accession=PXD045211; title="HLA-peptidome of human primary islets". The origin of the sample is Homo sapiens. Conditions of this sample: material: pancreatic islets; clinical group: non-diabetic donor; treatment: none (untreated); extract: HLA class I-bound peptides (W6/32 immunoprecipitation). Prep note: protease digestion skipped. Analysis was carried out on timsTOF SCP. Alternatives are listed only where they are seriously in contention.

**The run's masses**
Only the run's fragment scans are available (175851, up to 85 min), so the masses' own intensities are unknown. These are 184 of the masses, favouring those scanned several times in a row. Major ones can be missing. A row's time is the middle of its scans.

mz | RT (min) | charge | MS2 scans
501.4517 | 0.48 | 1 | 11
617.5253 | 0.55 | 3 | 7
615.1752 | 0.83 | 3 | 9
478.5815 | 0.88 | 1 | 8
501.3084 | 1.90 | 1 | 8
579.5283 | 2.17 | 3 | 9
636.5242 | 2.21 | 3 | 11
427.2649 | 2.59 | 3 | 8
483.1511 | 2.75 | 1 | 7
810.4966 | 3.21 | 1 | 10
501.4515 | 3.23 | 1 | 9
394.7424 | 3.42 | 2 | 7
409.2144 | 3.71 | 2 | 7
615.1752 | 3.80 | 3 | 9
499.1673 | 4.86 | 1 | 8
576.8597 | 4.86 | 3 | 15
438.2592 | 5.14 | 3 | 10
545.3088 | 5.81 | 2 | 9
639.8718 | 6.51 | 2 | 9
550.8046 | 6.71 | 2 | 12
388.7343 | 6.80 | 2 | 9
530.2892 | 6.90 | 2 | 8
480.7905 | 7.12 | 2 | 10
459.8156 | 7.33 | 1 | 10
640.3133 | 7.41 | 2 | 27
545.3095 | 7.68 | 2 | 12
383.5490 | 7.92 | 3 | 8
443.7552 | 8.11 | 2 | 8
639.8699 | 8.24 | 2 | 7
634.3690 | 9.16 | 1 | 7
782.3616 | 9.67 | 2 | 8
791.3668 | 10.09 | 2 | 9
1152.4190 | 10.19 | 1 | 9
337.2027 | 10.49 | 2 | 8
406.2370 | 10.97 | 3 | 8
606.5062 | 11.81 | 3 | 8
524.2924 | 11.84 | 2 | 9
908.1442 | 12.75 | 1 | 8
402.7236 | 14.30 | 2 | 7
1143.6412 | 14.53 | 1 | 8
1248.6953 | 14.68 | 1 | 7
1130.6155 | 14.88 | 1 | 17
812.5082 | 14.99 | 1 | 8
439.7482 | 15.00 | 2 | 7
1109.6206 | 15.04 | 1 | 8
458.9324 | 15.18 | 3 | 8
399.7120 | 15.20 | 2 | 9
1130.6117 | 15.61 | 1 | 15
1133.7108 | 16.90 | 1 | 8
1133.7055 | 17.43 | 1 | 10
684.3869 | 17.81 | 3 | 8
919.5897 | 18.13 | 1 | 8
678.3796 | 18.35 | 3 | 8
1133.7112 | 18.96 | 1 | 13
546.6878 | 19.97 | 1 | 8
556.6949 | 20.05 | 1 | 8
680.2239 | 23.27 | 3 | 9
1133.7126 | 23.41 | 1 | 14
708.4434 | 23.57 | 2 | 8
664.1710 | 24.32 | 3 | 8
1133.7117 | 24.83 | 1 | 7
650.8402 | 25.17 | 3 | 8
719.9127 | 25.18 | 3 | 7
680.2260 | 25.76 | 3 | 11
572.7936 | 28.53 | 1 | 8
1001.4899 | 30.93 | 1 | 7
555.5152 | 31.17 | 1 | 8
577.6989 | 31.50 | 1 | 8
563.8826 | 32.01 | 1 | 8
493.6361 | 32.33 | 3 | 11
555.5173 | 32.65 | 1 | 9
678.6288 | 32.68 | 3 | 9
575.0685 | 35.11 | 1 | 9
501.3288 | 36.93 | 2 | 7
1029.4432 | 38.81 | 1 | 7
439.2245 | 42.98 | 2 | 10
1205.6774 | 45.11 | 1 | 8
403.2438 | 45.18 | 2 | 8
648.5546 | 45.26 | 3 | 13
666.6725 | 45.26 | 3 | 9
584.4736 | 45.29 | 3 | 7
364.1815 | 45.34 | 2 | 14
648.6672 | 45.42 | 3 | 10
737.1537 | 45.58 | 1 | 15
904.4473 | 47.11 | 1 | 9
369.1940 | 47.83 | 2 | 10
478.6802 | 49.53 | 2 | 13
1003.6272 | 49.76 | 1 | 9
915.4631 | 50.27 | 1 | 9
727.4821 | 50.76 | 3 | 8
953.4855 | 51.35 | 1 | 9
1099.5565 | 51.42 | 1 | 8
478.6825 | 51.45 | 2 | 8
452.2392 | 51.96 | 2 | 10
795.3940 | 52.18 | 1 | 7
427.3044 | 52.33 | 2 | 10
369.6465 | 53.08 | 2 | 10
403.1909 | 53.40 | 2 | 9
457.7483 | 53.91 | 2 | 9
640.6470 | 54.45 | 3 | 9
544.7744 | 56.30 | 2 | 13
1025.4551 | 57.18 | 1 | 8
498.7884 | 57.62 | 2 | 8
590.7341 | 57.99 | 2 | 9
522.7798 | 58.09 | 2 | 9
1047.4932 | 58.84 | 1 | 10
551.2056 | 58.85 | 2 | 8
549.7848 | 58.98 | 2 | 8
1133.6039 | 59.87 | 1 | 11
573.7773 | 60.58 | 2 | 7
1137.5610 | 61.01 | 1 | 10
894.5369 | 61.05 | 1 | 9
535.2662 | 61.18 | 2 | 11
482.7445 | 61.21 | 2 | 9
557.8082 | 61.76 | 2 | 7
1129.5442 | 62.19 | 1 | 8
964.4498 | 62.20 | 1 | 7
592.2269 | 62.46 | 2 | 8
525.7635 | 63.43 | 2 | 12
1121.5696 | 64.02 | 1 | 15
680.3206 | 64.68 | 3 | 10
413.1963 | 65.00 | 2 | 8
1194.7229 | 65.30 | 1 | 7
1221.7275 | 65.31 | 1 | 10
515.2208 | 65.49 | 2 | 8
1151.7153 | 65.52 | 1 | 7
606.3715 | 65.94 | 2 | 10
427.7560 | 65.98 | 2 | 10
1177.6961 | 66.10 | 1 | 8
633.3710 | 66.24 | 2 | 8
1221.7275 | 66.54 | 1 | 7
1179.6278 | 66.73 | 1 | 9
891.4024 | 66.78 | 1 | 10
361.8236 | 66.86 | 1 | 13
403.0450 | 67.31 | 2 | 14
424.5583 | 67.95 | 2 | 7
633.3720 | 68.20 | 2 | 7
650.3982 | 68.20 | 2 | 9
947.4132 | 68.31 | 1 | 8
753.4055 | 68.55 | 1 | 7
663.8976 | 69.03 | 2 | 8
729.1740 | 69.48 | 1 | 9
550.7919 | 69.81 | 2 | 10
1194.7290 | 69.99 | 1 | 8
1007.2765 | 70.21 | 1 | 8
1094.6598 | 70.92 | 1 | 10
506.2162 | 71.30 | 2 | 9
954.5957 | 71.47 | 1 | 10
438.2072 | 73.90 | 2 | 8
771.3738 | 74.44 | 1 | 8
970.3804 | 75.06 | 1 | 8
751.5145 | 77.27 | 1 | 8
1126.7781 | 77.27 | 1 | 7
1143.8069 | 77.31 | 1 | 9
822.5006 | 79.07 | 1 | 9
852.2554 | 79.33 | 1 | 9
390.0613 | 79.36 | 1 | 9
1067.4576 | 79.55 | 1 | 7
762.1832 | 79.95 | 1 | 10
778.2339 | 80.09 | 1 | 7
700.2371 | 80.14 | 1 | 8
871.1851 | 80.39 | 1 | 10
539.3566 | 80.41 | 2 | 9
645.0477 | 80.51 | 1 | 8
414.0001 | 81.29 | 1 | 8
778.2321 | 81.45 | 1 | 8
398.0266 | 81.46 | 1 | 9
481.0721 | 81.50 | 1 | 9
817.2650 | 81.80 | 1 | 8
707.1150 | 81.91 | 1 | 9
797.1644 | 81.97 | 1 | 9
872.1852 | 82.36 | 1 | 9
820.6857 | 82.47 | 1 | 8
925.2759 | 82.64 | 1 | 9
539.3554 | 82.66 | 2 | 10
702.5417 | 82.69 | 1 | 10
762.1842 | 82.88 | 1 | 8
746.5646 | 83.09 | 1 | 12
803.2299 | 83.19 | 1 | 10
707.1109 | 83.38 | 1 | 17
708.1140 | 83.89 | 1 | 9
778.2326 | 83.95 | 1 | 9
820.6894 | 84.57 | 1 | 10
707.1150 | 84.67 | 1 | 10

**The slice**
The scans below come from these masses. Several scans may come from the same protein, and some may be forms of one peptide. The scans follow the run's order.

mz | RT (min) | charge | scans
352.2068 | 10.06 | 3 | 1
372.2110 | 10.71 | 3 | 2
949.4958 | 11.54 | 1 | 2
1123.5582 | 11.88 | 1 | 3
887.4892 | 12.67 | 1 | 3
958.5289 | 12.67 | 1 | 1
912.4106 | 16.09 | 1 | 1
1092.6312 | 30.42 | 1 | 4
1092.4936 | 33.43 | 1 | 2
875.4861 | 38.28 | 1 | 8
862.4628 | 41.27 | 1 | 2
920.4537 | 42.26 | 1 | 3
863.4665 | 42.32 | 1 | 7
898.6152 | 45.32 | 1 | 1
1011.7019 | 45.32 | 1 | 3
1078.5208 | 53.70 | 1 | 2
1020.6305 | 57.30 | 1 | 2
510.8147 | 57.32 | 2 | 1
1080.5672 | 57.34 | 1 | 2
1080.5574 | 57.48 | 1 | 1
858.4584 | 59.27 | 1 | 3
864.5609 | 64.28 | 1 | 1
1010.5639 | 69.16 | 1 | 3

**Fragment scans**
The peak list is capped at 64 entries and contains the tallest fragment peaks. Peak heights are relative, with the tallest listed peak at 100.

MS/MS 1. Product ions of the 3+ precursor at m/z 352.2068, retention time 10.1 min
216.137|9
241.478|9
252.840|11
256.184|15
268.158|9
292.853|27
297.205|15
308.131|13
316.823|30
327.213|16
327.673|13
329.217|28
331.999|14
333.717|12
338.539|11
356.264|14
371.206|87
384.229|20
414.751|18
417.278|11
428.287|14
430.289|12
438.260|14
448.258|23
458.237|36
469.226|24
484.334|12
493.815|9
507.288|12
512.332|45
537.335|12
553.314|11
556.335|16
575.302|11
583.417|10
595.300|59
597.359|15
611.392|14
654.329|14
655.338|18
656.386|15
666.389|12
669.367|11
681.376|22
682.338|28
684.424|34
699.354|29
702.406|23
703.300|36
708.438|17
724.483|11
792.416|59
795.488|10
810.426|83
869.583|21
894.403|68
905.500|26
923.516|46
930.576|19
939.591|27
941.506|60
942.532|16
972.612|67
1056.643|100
Annotated peaks: y5 at 597.359; y6 at 684.424; b2 at 256.184; b3 at 371.206; b4 at 458.237; b5 at 595.300; b6 at 682.338; b7 at 810.426; b8 at 923.516; y3-NH3 at 356.264; y6-H2O at 666.389; b7-H2O at 792.416; b8-H2O at 905.500; a6 at 654.329; int SKI at 329.217
ID: RVDSHSKIL - almost certain, 99%

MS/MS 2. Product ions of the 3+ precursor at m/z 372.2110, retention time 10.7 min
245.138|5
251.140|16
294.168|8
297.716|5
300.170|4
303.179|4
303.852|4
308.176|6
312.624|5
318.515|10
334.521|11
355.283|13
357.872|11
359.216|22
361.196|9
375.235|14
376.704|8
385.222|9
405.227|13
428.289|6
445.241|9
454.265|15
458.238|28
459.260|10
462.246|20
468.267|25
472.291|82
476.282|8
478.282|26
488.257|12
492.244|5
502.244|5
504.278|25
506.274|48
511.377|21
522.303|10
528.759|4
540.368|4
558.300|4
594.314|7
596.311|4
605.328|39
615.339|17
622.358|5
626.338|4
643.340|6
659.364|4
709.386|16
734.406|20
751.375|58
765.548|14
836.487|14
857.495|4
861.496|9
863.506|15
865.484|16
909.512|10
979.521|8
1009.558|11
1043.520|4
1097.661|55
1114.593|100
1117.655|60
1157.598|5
Annotated peaks: y3 at 375.235; y4 at 472.291; y7 at 857.495; b3 at 405.227; b4 at 506.274; b5 at 643.340; y4-H2O at 454.265; b4-H2O at 488.257; a4 at 478.282; a5 at 615.339
ID: RTFTHPSRL - highly likely, 95%

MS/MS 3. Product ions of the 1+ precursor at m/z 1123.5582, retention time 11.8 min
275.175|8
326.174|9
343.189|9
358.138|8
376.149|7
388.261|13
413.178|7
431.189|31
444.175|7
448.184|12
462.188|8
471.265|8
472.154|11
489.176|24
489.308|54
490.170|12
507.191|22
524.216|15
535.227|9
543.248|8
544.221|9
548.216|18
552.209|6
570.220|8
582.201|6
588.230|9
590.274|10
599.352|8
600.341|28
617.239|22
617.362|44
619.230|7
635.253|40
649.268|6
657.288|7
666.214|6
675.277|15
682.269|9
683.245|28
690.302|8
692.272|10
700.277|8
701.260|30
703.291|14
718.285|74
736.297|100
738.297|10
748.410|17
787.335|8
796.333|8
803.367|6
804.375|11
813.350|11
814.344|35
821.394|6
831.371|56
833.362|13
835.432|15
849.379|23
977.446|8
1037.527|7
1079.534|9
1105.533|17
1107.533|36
Annotated peaks: y2 at 275.175; y3 at 388.261; y4 at 489.308; y5 at 617.362; y6 at 748.410; y7 at 835.432; b4 at 376.149; b5 at 507.191; b6 at 635.253; b7 at 736.297; b8 at 849.379; b9 at 977.446; y5-H2O at 599.352; y5-NH3 at 600.341; b5-H2O at 489.176; b5-NH3 at 490.170; b6-H2O at 617.239; b7-H2O at 718.285; b8-H2O at 831.371; a8 at 821.394; precursor-H2O at 1105.533; int SMQT at 448.184; int QTIQ at 471.265
ID: SSNSMQTIQK - almost certain, 99%

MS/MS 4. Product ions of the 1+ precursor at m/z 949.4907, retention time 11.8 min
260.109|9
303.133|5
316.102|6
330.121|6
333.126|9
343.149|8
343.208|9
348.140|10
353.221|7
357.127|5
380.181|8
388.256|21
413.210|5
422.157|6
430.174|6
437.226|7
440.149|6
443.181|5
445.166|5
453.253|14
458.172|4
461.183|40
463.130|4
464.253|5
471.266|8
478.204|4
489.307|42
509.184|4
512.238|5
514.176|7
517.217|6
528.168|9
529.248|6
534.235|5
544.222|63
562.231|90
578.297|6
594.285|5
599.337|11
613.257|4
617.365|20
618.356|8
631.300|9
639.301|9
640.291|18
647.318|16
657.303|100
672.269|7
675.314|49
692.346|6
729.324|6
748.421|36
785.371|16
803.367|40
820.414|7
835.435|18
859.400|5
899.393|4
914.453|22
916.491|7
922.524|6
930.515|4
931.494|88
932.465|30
Compared with scan 3, the neutral mass is about 174.07 Da lighter. Shared peaks include scan 3's y3, y4, y5 and y7. Moved by the same mass: scan 3's b5 to 333.126 (b3 here), b6 to 461.183 (b4 here), b7 to 562.231 (b5 here), b8 to 675.314 (b6 here), b9 to 803.367 (b7 here).
Annotated peaks: y3 at 388.256; y4 at 489.307; y5 at 617.365; y7 at 835.435; b3 at 333.126; b4 at 461.183; b5 at 562.231; b6 at 675.314; b7 at 803.367; b5-H2O at 544.222; b6-H2O at 657.303; b7-H2O at 785.371; a5 at 534.235; a6 at 647.318; precursor-NH3 at 932.465; int MQ at 260.109
ID: NSMQTIQK - almost certain, 99%

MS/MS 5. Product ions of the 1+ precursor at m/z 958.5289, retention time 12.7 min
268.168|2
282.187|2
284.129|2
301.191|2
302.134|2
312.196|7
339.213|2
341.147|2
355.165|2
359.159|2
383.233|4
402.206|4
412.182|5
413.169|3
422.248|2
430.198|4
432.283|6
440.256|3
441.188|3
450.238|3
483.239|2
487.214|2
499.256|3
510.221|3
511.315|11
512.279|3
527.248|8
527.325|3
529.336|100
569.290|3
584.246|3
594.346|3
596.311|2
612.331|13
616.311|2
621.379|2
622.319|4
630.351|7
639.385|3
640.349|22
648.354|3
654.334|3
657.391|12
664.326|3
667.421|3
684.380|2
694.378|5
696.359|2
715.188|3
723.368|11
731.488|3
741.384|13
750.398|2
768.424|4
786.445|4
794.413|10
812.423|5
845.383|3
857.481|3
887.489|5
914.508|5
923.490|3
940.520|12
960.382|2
Annotated peaks: y4 at 432.283; y5 at 529.336; y6 at 657.391; y7 at 786.445; y8 at 887.489; b3 at 302.134; b4 at 430.198; b5 at 527.248; b6 at 640.349; b7 at 741.384; b8 at 812.423; y3-H2O at 301.191; y5-H2O at 511.315; y6-H2O at 639.385; y7-H2O at 768.424; b4-H2O at 412.182; b4-NH3 at 413.169; b5-NH3 at 510.221; b6-H2O at 622.319; b7-H2O at 723.368; b8-H2O at 794.413; a4 at 402.206; a5 at 499.256; a6 at 612.331; precursor-H2O at 940.520; int PLT at 312.196; int TEQ-H2O at 341.147; int EQP at 355.165; int TEQ at 359.159; int PLTA at 383.233; int QPLT at 440.256
ID: ATEQPLTAK - almost certain, 99%

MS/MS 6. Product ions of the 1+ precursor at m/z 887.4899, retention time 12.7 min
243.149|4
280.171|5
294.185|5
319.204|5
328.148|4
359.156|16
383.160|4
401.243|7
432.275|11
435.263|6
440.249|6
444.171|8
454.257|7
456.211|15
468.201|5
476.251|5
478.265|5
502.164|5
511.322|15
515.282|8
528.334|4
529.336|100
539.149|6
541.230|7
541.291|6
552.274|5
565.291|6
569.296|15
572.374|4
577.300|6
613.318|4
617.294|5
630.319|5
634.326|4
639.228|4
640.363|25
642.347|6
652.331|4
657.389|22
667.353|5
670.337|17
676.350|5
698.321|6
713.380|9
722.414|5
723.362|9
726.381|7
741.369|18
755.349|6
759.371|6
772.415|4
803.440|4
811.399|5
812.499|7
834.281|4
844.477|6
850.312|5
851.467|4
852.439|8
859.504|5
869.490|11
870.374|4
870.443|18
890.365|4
Compared with scan 5, this peptide measures about 71.04 Da lighter. Shared peaks include that scan's y4, y5 and y6. Shifted by that mass: scan 5's b4 to 359.156 (b3 here), b5 to 456.211 (b4 here), b6 to 569.296 (b5 here), b7 to 670.337 (b6 here), b8 to 741.369 (b7 here).
Annotated peaks: y3 at 319.204; y4 at 432.275; y5 at 529.336; y6 at 657.389; b3 at 359.156; b4 at 456.211; b5 at 569.296; b6 at 670.337; b7 at 741.369; y5-H2O at 511.322; y6-NH3 at 640.363; b5-NH3 at 552.274; b6-H2O at 652.331; b7-H2O at 723.362; a5 at 541.291; a6 at 642.347; a7 at 713.380; precursor-H2O at 869.490; precursor-NH3 at 870.443; int QPLT at 440.249
ID: TEQPLTAK - almost certain, 99%

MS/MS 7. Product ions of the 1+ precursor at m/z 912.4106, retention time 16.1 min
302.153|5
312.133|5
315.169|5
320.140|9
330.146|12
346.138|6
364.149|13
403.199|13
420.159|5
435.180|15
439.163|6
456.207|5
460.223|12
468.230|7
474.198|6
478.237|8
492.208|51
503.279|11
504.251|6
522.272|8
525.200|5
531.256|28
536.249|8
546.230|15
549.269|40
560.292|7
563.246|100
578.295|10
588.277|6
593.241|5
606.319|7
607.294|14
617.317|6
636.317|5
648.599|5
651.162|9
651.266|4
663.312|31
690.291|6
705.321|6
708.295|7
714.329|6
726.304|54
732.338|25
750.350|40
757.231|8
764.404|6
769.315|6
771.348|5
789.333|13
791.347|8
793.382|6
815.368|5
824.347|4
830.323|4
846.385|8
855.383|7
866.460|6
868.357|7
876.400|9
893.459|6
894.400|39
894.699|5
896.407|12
Annotated peaks: y5 at 364.149; y6 at 435.180; y7 at 492.208; y8 at 563.246; y9 at 726.304; b5 at 478.237; b6 at 549.269; b8 at 663.312; b9 at 750.350; y5-H2O at 346.138; y7-H2O at 474.198; y9-H2O at 708.295; b5-H2O at 460.223; b6-H2O at 531.256; b7-H2O at 588.277; b9-H2O at 732.338; precursor-H2O at 894.400
ID: SVYAGAGGSGS - almost certain, 99%

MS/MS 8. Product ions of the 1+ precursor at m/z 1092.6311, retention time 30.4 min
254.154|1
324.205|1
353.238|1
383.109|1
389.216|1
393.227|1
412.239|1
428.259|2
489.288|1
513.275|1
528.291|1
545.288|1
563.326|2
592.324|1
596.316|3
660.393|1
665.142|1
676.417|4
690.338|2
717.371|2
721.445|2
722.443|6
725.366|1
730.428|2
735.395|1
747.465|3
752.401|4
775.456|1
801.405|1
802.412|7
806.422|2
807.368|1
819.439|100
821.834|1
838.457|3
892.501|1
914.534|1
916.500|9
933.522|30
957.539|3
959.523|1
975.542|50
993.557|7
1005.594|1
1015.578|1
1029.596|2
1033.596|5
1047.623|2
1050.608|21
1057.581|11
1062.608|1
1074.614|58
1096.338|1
Annotated peaks: y3 at 389.216; y6 at 752.401; b4 at 428.259; b7 at 819.439; b8 at 975.542; b7-NH3 at 802.412; b8-H2O at 957.539; precursor-H2O at 1074.614
ID: RLASYLDRV - almost certain, 99%

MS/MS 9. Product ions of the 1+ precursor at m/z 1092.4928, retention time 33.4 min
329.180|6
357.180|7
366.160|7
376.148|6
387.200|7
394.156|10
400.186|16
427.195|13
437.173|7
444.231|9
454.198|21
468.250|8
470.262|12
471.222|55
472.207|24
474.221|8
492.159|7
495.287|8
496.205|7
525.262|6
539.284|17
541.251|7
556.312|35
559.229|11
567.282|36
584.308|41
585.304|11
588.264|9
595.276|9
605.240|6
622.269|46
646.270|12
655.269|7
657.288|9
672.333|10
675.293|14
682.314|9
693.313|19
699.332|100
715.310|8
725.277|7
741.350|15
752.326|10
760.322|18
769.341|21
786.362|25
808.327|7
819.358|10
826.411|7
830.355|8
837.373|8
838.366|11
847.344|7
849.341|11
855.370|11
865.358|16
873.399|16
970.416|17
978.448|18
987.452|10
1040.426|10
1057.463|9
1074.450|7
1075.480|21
Annotated peaks: y4 at 394.156; y6 at 622.269; y7 at 693.313; y8 at 808.327; y9 at 865.358; y10 at 978.448; b4 at 400.186; b5 at 471.222; b6 at 584.308; b7 at 699.332; b8 at 786.362; b9 at 873.399; b10 at 987.452; y4-H2O at 376.148; y5-NH3 at 492.159; y6-NH3 at 605.240; y7-H2O at 675.293; y9-H2O at 847.344; b5-NH3 at 454.198; b6-NH3 at 567.282; b7-NH3 at 682.314; b8-NH3 at 769.341; b9-H2O at 855.370; b10-NH3 at 970.416; a6 at 556.312; precursor-NH3 at 1075.480; int LGDA at 357.180; b6 iso1 at 585.304
ID: NLGDALDSSNS - almost certain, 99%

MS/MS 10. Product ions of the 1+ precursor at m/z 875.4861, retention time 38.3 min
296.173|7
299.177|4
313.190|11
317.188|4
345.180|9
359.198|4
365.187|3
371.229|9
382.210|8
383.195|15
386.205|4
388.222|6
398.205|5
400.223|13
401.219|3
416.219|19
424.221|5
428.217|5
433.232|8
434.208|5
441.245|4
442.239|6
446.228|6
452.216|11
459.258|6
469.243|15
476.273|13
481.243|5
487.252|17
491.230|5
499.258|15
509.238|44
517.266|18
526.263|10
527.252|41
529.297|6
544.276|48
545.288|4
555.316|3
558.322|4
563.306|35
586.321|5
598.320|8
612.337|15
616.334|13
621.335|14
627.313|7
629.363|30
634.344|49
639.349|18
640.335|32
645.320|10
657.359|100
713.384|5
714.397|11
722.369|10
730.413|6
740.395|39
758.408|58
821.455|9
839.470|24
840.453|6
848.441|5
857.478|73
Annotated peaks: y5 at 476.273; y6 at 563.306; y7 at 634.344; b3 at 313.190; b4 at 400.223; b5 at 487.252; b6 at 544.276; b7 at 657.359; b8 at 758.408; y4-H2O at 371.229; y7-H2O at 616.334; b4-H2O at 382.210; b4-NH3 at 383.195; b5-H2O at 469.243; b6-H2O at 526.263; b6-NH3 at 527.252; b7-H2O at 639.349; b7-NH3 at 640.335; b8-H2O at 740.395; a5 at 459.258; a7 at 629.363; a8 at 730.413; precursor-H2O at 857.478; int SSGL at 345.180; int IASS at 359.198; b4 iso1 at 401.219; b6 iso1 at 545.288
ID: QIASSGLTV - almost certain, 99%

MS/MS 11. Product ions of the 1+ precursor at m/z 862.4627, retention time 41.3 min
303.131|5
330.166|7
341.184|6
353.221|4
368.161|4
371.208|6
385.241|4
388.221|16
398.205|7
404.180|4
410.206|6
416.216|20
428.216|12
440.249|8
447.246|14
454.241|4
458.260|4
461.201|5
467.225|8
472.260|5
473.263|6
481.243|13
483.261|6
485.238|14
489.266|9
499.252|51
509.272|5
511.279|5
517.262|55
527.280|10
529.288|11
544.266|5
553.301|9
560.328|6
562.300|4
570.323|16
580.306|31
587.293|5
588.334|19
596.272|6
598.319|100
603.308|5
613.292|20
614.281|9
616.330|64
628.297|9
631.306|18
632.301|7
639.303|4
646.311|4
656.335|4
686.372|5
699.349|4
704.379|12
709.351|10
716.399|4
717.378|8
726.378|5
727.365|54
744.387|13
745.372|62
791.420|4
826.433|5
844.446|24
Annotated peaks: y4 at 447.246; y5 at 560.328; y7 at 704.379; y8 at 791.420; b4 at 303.131; b5 at 416.216; b6 at 517.262; b7 at 616.330; b8 at 745.372; y7-H2O at 686.372; b5-H2O at 398.205; b6-H2O at 499.252; b7-H2O at 598.319; b8-H2O at 727.365; a5 at 388.221; a6 at 489.266; a7 at 588.334; a8 at 717.378; precursor-H2O at 844.446; int TVE at 330.166
ID: ASSGLTVEV - almost certain, 99%

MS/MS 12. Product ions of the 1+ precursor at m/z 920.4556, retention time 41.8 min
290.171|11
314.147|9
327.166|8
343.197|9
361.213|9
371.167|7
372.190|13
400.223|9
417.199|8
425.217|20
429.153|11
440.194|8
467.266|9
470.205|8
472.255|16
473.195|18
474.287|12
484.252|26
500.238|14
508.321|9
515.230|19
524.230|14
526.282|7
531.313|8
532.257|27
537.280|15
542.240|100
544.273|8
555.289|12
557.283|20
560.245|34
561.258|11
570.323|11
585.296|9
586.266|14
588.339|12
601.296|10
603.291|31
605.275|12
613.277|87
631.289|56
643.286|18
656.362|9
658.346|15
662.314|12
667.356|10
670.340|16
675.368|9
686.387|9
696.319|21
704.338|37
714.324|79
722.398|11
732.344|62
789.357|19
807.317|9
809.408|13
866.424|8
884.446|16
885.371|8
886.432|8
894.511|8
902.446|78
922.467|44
Annotated peaks: y3 at 290.171; y4 at 361.213; y5 at 474.287; y6 at 531.313; y7 at 588.339; y8 at 675.368; b7 at 560.245; b8 at 631.289; b9 at 732.344; b10 at 789.357; y4-H2O at 343.197; y7-H2O at 570.323; b6-H2O at 429.153; b7-H2O at 542.240; b8-H2O at 613.277; b9-H2O at 714.324; a7 at 532.257; a8 at 603.291; a9 at 704.338; precursor-H2O at 902.446; b7 iso1 at 561.258
ID: GMGSGGLATGI - almost certain, 99%

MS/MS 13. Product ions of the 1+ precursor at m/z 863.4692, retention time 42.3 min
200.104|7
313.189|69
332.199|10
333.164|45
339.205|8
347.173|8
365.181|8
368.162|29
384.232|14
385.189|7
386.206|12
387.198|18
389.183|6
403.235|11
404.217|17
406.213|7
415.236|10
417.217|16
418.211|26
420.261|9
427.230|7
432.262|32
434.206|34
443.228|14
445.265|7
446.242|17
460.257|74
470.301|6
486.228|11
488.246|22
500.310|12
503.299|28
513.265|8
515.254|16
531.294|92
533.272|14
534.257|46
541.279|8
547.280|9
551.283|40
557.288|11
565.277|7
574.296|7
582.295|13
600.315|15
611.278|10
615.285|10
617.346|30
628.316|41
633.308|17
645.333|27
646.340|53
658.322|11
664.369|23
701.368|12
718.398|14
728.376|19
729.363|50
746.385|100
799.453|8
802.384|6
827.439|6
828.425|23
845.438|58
Annotated peaks: y4 at 404.217; y5 at 551.283; y6 at 664.369; b2 at 200.104; b3 at 313.189; b4 at 460.257; b5 at 531.294; b6 at 645.333; b7 at 746.385; y4-H2O at 386.206; y5-H2O at 533.272; y5-NH3 at 534.257; b4-NH3 at 443.228; b6-NH3 at 628.316; b7-H2O at 728.376; b7-NH3 at 729.363; a4 at 432.262; a5 at 503.299; a6 at 617.346; a7 at 718.398; int IFA at 332.199; int FANT at 434.206; int IFAN at 446.242
ID: AQIFANTV - almost certain, 99%

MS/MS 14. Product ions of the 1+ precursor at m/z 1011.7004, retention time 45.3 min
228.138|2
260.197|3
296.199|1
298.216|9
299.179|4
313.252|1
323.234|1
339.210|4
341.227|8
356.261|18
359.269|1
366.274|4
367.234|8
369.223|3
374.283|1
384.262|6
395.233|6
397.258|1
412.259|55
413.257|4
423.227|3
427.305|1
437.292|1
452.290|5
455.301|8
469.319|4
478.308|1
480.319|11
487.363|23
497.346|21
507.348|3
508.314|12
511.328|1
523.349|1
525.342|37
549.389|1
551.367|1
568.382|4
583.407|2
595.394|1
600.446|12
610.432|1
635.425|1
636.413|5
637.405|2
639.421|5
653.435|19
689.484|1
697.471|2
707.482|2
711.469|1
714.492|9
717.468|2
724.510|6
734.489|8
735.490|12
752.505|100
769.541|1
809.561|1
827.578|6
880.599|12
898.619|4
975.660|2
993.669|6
Annotated peaks: y2 at 260.197; y3 at 359.269; y4 at 487.363; y5 at 600.446; y6 at 714.492; y7 at 827.578; b3 at 298.216; b4 at 412.259; b5 at 525.342; b6 at 653.435; b7 at 752.505; b8 at 880.599; y6-NH3 at 697.471; b4-NH3 at 395.233; b5-NH3 at 508.314; b6-H2O at 635.425; b6-NH3 at 636.413; b7-H2O at 734.489; b7-NH3 at 735.490; a4 at 384.262; a5 at 497.346; a7 at 724.510; precursor-H2O at 993.669; int LN at 228.138; int NIKV at 455.301; int LNIK at 469.319; b4 iso1 at 413.257
ID: ALLNIKVKL - almost certain, 99%

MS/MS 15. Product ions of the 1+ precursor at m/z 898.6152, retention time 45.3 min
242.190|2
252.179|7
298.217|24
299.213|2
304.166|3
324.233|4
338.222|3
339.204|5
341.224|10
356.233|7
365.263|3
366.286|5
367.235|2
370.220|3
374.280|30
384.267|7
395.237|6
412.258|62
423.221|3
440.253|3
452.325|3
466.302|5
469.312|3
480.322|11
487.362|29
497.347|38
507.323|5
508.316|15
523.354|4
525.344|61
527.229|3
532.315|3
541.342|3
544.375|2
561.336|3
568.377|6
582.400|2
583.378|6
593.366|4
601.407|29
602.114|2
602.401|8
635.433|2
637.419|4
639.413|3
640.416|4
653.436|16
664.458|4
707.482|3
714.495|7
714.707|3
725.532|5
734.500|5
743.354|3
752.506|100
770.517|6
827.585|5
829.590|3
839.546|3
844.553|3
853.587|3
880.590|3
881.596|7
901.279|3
Relative to scan 14, the neutral mass is about 113.09 Da lighter. Shared peaks include scan 14's b3, b4, b5, b6 and b7. Shifted by that mass: that scan's y4 to 374.280 (y3 here), y5 to 487.362 (y4 here), y6 to 601.407 (y5 here), y7 to 714.495 (y6 here).
Annotated peaks: y3 at 374.280; y4 at 487.362; y5 at 601.407; y6 at 714.495; y7 at 827.585; b3 at 298.217; b4 at 412.258; b5 at 525.344; b6 at 653.436; b7 at 752.506; b4-NH3 at 395.237; b5-H2O at 507.323; b5-NH3 at 508.316; b6-H2O at 635.433; b7-H2O at 734.500; a4 at 384.267; a5 at 497.347; precursor-H2O at 880.590; precursor-NH3 at 881.596; int IK at 242.190; int LLN at 341.224; int NIK at 356.233; int LNIK at 469.312; y5 iso1 at 602.401
ID: ALLNIKVK - almost certain, 99%

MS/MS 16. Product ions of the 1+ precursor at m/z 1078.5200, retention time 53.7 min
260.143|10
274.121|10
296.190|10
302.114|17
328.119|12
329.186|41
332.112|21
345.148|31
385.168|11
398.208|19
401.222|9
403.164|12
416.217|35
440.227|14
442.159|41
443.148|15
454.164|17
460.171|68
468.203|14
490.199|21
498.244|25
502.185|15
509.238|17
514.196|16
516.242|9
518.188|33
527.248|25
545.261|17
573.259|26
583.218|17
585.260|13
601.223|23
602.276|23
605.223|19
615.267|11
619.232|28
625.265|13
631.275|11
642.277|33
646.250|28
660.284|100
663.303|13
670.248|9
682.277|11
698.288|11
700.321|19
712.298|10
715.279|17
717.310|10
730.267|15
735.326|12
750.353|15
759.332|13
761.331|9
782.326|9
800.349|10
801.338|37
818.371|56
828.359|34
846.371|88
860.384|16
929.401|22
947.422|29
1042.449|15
Annotated peaks: y5 at 663.303; b3 at 329.186; b4 at 416.217; b5 at 545.261; b6 at 660.284; b7 at 846.371; b8 at 947.422; y3-H2O at 401.222; y4-H2O at 516.242; y7-H2O at 860.384; b4-H2O at 398.208; b5-H2O at 527.248; b6-H2O at 642.277; b7-H2O at 828.359; b8-H2O at 929.401; a7 at 818.371; int SED at 332.112; int QSE at 345.148; int DWT at 403.164; int QSED at 460.171; int SEDW at 518.188
ID: SLQSEDWTL - almost certain, 99%

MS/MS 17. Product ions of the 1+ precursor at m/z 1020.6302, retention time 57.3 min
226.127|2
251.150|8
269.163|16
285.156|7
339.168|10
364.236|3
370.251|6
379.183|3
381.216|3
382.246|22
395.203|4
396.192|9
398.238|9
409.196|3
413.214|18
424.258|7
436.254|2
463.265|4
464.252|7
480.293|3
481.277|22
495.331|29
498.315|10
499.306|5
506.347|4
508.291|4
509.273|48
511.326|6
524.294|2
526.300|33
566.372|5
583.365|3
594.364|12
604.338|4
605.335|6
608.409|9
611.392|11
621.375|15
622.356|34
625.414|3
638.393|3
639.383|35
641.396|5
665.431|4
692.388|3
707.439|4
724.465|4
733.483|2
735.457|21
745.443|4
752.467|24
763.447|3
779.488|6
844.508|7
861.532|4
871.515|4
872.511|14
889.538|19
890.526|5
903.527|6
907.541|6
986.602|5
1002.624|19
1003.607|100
Annotated peaks: y2 at 269.163; y3 at 382.246; y4 at 495.331; y5 at 608.409; y6 at 665.431; y7 at 779.488; b4 at 413.214; b5 at 526.300; b6 at 639.383; b7 at 752.467; b8 at 889.538; y2-H2O at 251.150; y3-H2O at 364.236; b4-H2O at 395.203; b4-NH3 at 396.192; b5-H2O at 508.291; b5-NH3 at 509.273; b6-H2O at 621.375; b6-NH3 at 622.356; b7-NH3 at 735.457; b8-H2O at 871.515; b8-NH3 at 872.511; a6 at 611.392; a7 at 724.465; a8 at 861.532; precursor-H2O at 1002.624; precursor-NH3 at 1003.607; int LNG at 285.156; int LNGI at 398.238
ID: QLNGILLHL - almost certain, 99%

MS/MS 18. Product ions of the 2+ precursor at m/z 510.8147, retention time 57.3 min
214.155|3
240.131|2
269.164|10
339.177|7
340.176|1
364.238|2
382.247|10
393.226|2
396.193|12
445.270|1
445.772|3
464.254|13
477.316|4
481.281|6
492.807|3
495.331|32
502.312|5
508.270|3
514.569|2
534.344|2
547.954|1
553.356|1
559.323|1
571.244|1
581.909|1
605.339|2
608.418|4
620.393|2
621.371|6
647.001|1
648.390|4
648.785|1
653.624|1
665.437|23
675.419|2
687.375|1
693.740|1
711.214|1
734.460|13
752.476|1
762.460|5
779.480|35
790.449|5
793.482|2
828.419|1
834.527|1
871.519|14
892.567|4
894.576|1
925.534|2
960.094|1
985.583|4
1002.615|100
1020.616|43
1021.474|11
Same neutral mass as scan 17, in a different charge state and at about the same time. Shared peaks include that scan's b7, y2, y3, y4, y5, y6 and y7.
Annotated peaks: y2 at 269.164; y3 at 382.247; y4 at 495.331; y5 at 608.418; y6 at 665.437; y7 at 779.480; y8 at 892.567; b7 at 752.476; b8 2+ at 445.270; y3-H2O at 364.238; y4-H2O at 477.316; y7-NH3 at 762.460; b4-NH3 at 396.193; b6-H2O at 621.371; b7-H2O at 734.460; b8-H2O at 871.519; a2 at 214.155; precursor at 1020.616
ID: QLNGILLHL - almost certain, 99%

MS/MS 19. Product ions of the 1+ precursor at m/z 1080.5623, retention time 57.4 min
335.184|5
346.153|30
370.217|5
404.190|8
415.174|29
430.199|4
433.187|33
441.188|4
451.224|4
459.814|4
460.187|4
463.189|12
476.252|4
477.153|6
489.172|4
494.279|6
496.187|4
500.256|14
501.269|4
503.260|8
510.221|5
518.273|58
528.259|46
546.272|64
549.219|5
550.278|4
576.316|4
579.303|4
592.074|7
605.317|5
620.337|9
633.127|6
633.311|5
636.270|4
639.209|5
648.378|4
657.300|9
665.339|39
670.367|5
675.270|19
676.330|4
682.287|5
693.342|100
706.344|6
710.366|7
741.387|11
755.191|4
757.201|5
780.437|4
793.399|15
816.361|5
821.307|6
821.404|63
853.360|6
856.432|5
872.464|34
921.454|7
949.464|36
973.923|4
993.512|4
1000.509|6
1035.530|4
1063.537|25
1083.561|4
Annotated peaks: y5 at 648.378; y7 at 872.464; b3 at 346.153; b4 at 433.187; b5 at 546.272; b6 at 693.342; b7 at 821.404; b8 at 949.464; y3-H2O at 370.217; b4-H2O at 415.174; b5-H2O at 528.259; a5 at 518.273; a6 at 665.339; a7 at 793.399; a8 at 921.454; precursor-NH3 at 1063.537; int FQQ at 404.190; int SLFQ at 476.252; int PHSLFQ at 710.366
ID: [-17.0265]-QPHSLFQQL - almost certain, 99%

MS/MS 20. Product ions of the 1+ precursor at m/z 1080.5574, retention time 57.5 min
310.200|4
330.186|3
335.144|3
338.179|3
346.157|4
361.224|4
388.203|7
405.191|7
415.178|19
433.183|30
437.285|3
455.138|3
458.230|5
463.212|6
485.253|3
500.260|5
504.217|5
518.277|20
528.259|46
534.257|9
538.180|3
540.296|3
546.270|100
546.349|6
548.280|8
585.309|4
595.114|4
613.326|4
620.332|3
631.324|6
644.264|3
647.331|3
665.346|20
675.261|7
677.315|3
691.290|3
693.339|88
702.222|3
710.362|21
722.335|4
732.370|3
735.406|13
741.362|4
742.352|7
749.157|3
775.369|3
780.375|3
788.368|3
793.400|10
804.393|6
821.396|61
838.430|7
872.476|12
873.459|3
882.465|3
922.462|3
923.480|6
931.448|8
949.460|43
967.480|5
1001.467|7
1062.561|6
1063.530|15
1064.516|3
Same precursor as scan 19 and at about the same time. The peaks in common include that scan's b3, b4, b5, b6, b7, b8 and y7.
Annotated peaks: y6 at 735.406; y7 at 872.476; b3 at 346.157; b4 at 433.183; b5 at 546.270; b6 at 693.339; b7 at 821.396; b8 at 949.460; b4-H2O at 415.178; b5-H2O at 528.259; b8-H2O at 931.448; a4 at 405.191; a5 at 518.277; a6 at 665.346; a7 at 793.400; precursor-H2O at 1062.561; precursor-NH3 at 1063.530; int HSL at 338.179; int HSLF at 485.253; int PHSLFQ at 710.362; precursor-NH3 iso1 at 1064.516
ID: [-17.0265]-QPHSLFQQL - almost certain, 99%

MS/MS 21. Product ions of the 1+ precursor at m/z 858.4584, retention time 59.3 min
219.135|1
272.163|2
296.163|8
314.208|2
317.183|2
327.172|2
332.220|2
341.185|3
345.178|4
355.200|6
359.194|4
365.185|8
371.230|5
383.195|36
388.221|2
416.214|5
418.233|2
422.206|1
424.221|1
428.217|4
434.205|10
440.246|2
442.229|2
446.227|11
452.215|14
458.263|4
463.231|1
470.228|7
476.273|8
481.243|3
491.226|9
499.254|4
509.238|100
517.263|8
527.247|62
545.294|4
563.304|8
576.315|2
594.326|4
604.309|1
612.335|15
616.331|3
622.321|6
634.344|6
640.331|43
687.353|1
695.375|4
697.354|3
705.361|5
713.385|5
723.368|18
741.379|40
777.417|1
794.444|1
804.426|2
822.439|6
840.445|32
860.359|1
Compared with scan 10, the neutral mass is about 17.03 Da lighter. The peaks in common include scan 10's y5, y6 and y7. Shifted by that mass: that scan's b3 to 296.163, b4 to 383.195, b5 to 470.228, b6 to 527.247, b7 to 640.331.
Annotated peaks: y2 at 219.135; y3 at 332.220; y5 at 476.273; y6 at 563.304; y7 at 634.344; b3 at 296.163; b4 at 383.195; b5 at 470.228; b6 at 527.247; b7 at 640.331; b8 at 741.379; y3-H2O at 314.208; y4-H2O at 371.230; y5-H2O at 458.263; y6-H2O at 545.294; y7-H2O at 616.331; b4-H2O at 365.185; b5-H2O at 452.215; b6-H2O at 509.238; b7-H2O at 622.321; b8-H2O at 723.368; a4 at 355.200; a5 at 442.229; a6 at 499.254; a7 at 612.335; a8 at 713.385; precursor-H2O at 840.445; int IAS at 272.163; int SSGL at 345.178; int IASS at 359.194
ID: [-17.0265]-QIASSGLTV - almost certain, 99%

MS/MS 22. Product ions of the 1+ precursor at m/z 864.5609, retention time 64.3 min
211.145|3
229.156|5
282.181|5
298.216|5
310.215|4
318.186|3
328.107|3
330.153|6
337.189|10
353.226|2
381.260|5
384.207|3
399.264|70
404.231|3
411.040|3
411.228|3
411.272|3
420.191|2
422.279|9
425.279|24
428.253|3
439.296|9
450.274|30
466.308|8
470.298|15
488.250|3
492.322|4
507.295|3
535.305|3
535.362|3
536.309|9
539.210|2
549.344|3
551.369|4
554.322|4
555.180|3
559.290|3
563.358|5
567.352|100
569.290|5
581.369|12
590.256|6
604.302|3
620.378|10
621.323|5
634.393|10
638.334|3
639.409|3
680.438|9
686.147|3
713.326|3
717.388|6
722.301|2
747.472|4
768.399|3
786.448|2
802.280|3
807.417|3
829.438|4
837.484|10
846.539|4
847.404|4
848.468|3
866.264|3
Annotated peaks: y4 at 399.264; y5 at 470.298; y6 at 567.352; y7 at 680.438; b3 at 298.216; b5 at 466.308; b6 at 563.358; b7 at 634.393; b8 at 747.472; a6 at 535.362; precursor-H2O at 846.539; int LP at 211.145; int LPA at 282.181; int PAPA at 337.189; int APAL at 353.226; int PAPAL at 450.274
ID: ALLPAPALV - almost certain, 98%

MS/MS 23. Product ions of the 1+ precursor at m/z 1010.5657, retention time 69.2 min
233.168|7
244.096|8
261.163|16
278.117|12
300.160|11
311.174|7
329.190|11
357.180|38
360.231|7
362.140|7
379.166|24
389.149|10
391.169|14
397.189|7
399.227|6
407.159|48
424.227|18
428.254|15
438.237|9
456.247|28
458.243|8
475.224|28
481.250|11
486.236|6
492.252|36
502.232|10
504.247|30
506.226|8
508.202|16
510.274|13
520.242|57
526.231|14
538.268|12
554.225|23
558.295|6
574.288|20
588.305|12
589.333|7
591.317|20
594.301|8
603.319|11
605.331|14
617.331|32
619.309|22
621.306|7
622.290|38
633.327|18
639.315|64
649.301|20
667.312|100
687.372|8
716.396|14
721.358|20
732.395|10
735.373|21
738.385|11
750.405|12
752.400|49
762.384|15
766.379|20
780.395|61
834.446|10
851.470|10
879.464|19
Annotated peaks: y7 at 750.405; b2 at 261.163; b3 at 424.227; b4 at 481.250; b5 at 538.268; b6 at 667.312; b7 at 780.395; b8 at 879.464; y7-H2O at 732.395; b6-H2O at 649.301; b7-H2O at 762.384; a2 at 233.168; a5 at 510.274; a6 at 639.315; a7 at 752.400; a8 at 851.470; int GGE at 244.096; int YGG at 278.117; int GEL at 300.160; int GGEL at 357.180; int GELV at 399.227; int YGGE at 407.159
ID: FLYGGELVL - almost certain, 99%

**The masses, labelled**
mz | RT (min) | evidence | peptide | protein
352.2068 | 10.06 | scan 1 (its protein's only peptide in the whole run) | RVDSHSKIL | GPS1 (rests on one peptide)
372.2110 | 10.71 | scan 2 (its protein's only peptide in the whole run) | RTFTHPSRL | ZNF398 (rests on one peptide)
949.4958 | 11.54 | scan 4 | NSMQTIQK | KRT18 (or a close relative)
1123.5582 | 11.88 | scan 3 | SSNSMQTIQK | KRT18 (or a close relative)
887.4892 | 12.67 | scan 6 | TEQPLTAK | SIL1
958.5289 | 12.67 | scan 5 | ATEQPLTAK | SIL1
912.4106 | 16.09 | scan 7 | SVYAGAGGSGS | KRT18 (or a close relative)
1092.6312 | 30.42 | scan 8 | RLASYLDRV | KRT18 (or a close relative)
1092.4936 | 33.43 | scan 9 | NLGDALDSSNS | KRT18 (or a close relative)
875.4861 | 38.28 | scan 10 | QIASSGLTV | KRT18 (or a close relative)
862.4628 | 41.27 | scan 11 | ASSGLTVEV | KRT18 (or a close relative)
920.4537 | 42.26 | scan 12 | GMGSGGLATGI | KRT18 (or a close relative)
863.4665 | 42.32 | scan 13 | AQIFANTV | KRT18 (or a close relative)
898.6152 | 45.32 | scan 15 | ALLNIKVK | KRT18 (or a close relative)
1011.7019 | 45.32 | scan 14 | ALLNIKVKL | KRT18 (or a close relative)
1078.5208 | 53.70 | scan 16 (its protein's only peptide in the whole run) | SLQSEDWTL | TOM1L2 (rests on one peptide)
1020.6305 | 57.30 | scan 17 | QLNGILLHL | KRT18 (or a close relative)
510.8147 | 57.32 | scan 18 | QLNGILLHL | KRT18 (or a close relative)
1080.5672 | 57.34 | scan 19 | [-17.0265]-QPHSLFQQL | ABCC10
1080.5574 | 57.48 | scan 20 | [-17.0265]-QPHSLFQQL | ABCC10
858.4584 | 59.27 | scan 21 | [-17.0265]-QIASSGLTV | KRT18 (or a close relative)
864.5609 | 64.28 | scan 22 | ALLPAPALV | ABCC10
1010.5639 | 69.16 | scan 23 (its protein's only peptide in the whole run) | FLYGGELVL | KLHL36 (rests on one peptide)

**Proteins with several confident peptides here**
- Scans 3, 4, 7, 8, 9, 10, 11, 12, 13, 14, 15, 17, 18 and 21: 12 peptides of Keratin, type I cytoskeletal 18 (KRT18, P05783). These scans cover residues 34-44, 57-67, 90-98, 138-145, 227-237, 337-345, 365-373 and 391-407 of its 430 residues.
- Scans 5 and 6: 2 peptides of Nucleotide exchange factor SIL1 (SIL1, Q9H173). These scans cover residues 278-286 of its 461 residues.
- Scans 19, 20 and 22: 2 peptides of ATP-binding cassette sub-family C member 10 (ABCC10, Q5T3U5). These scans cover residues 140-148 and 1469-1477 of its 1492 residues.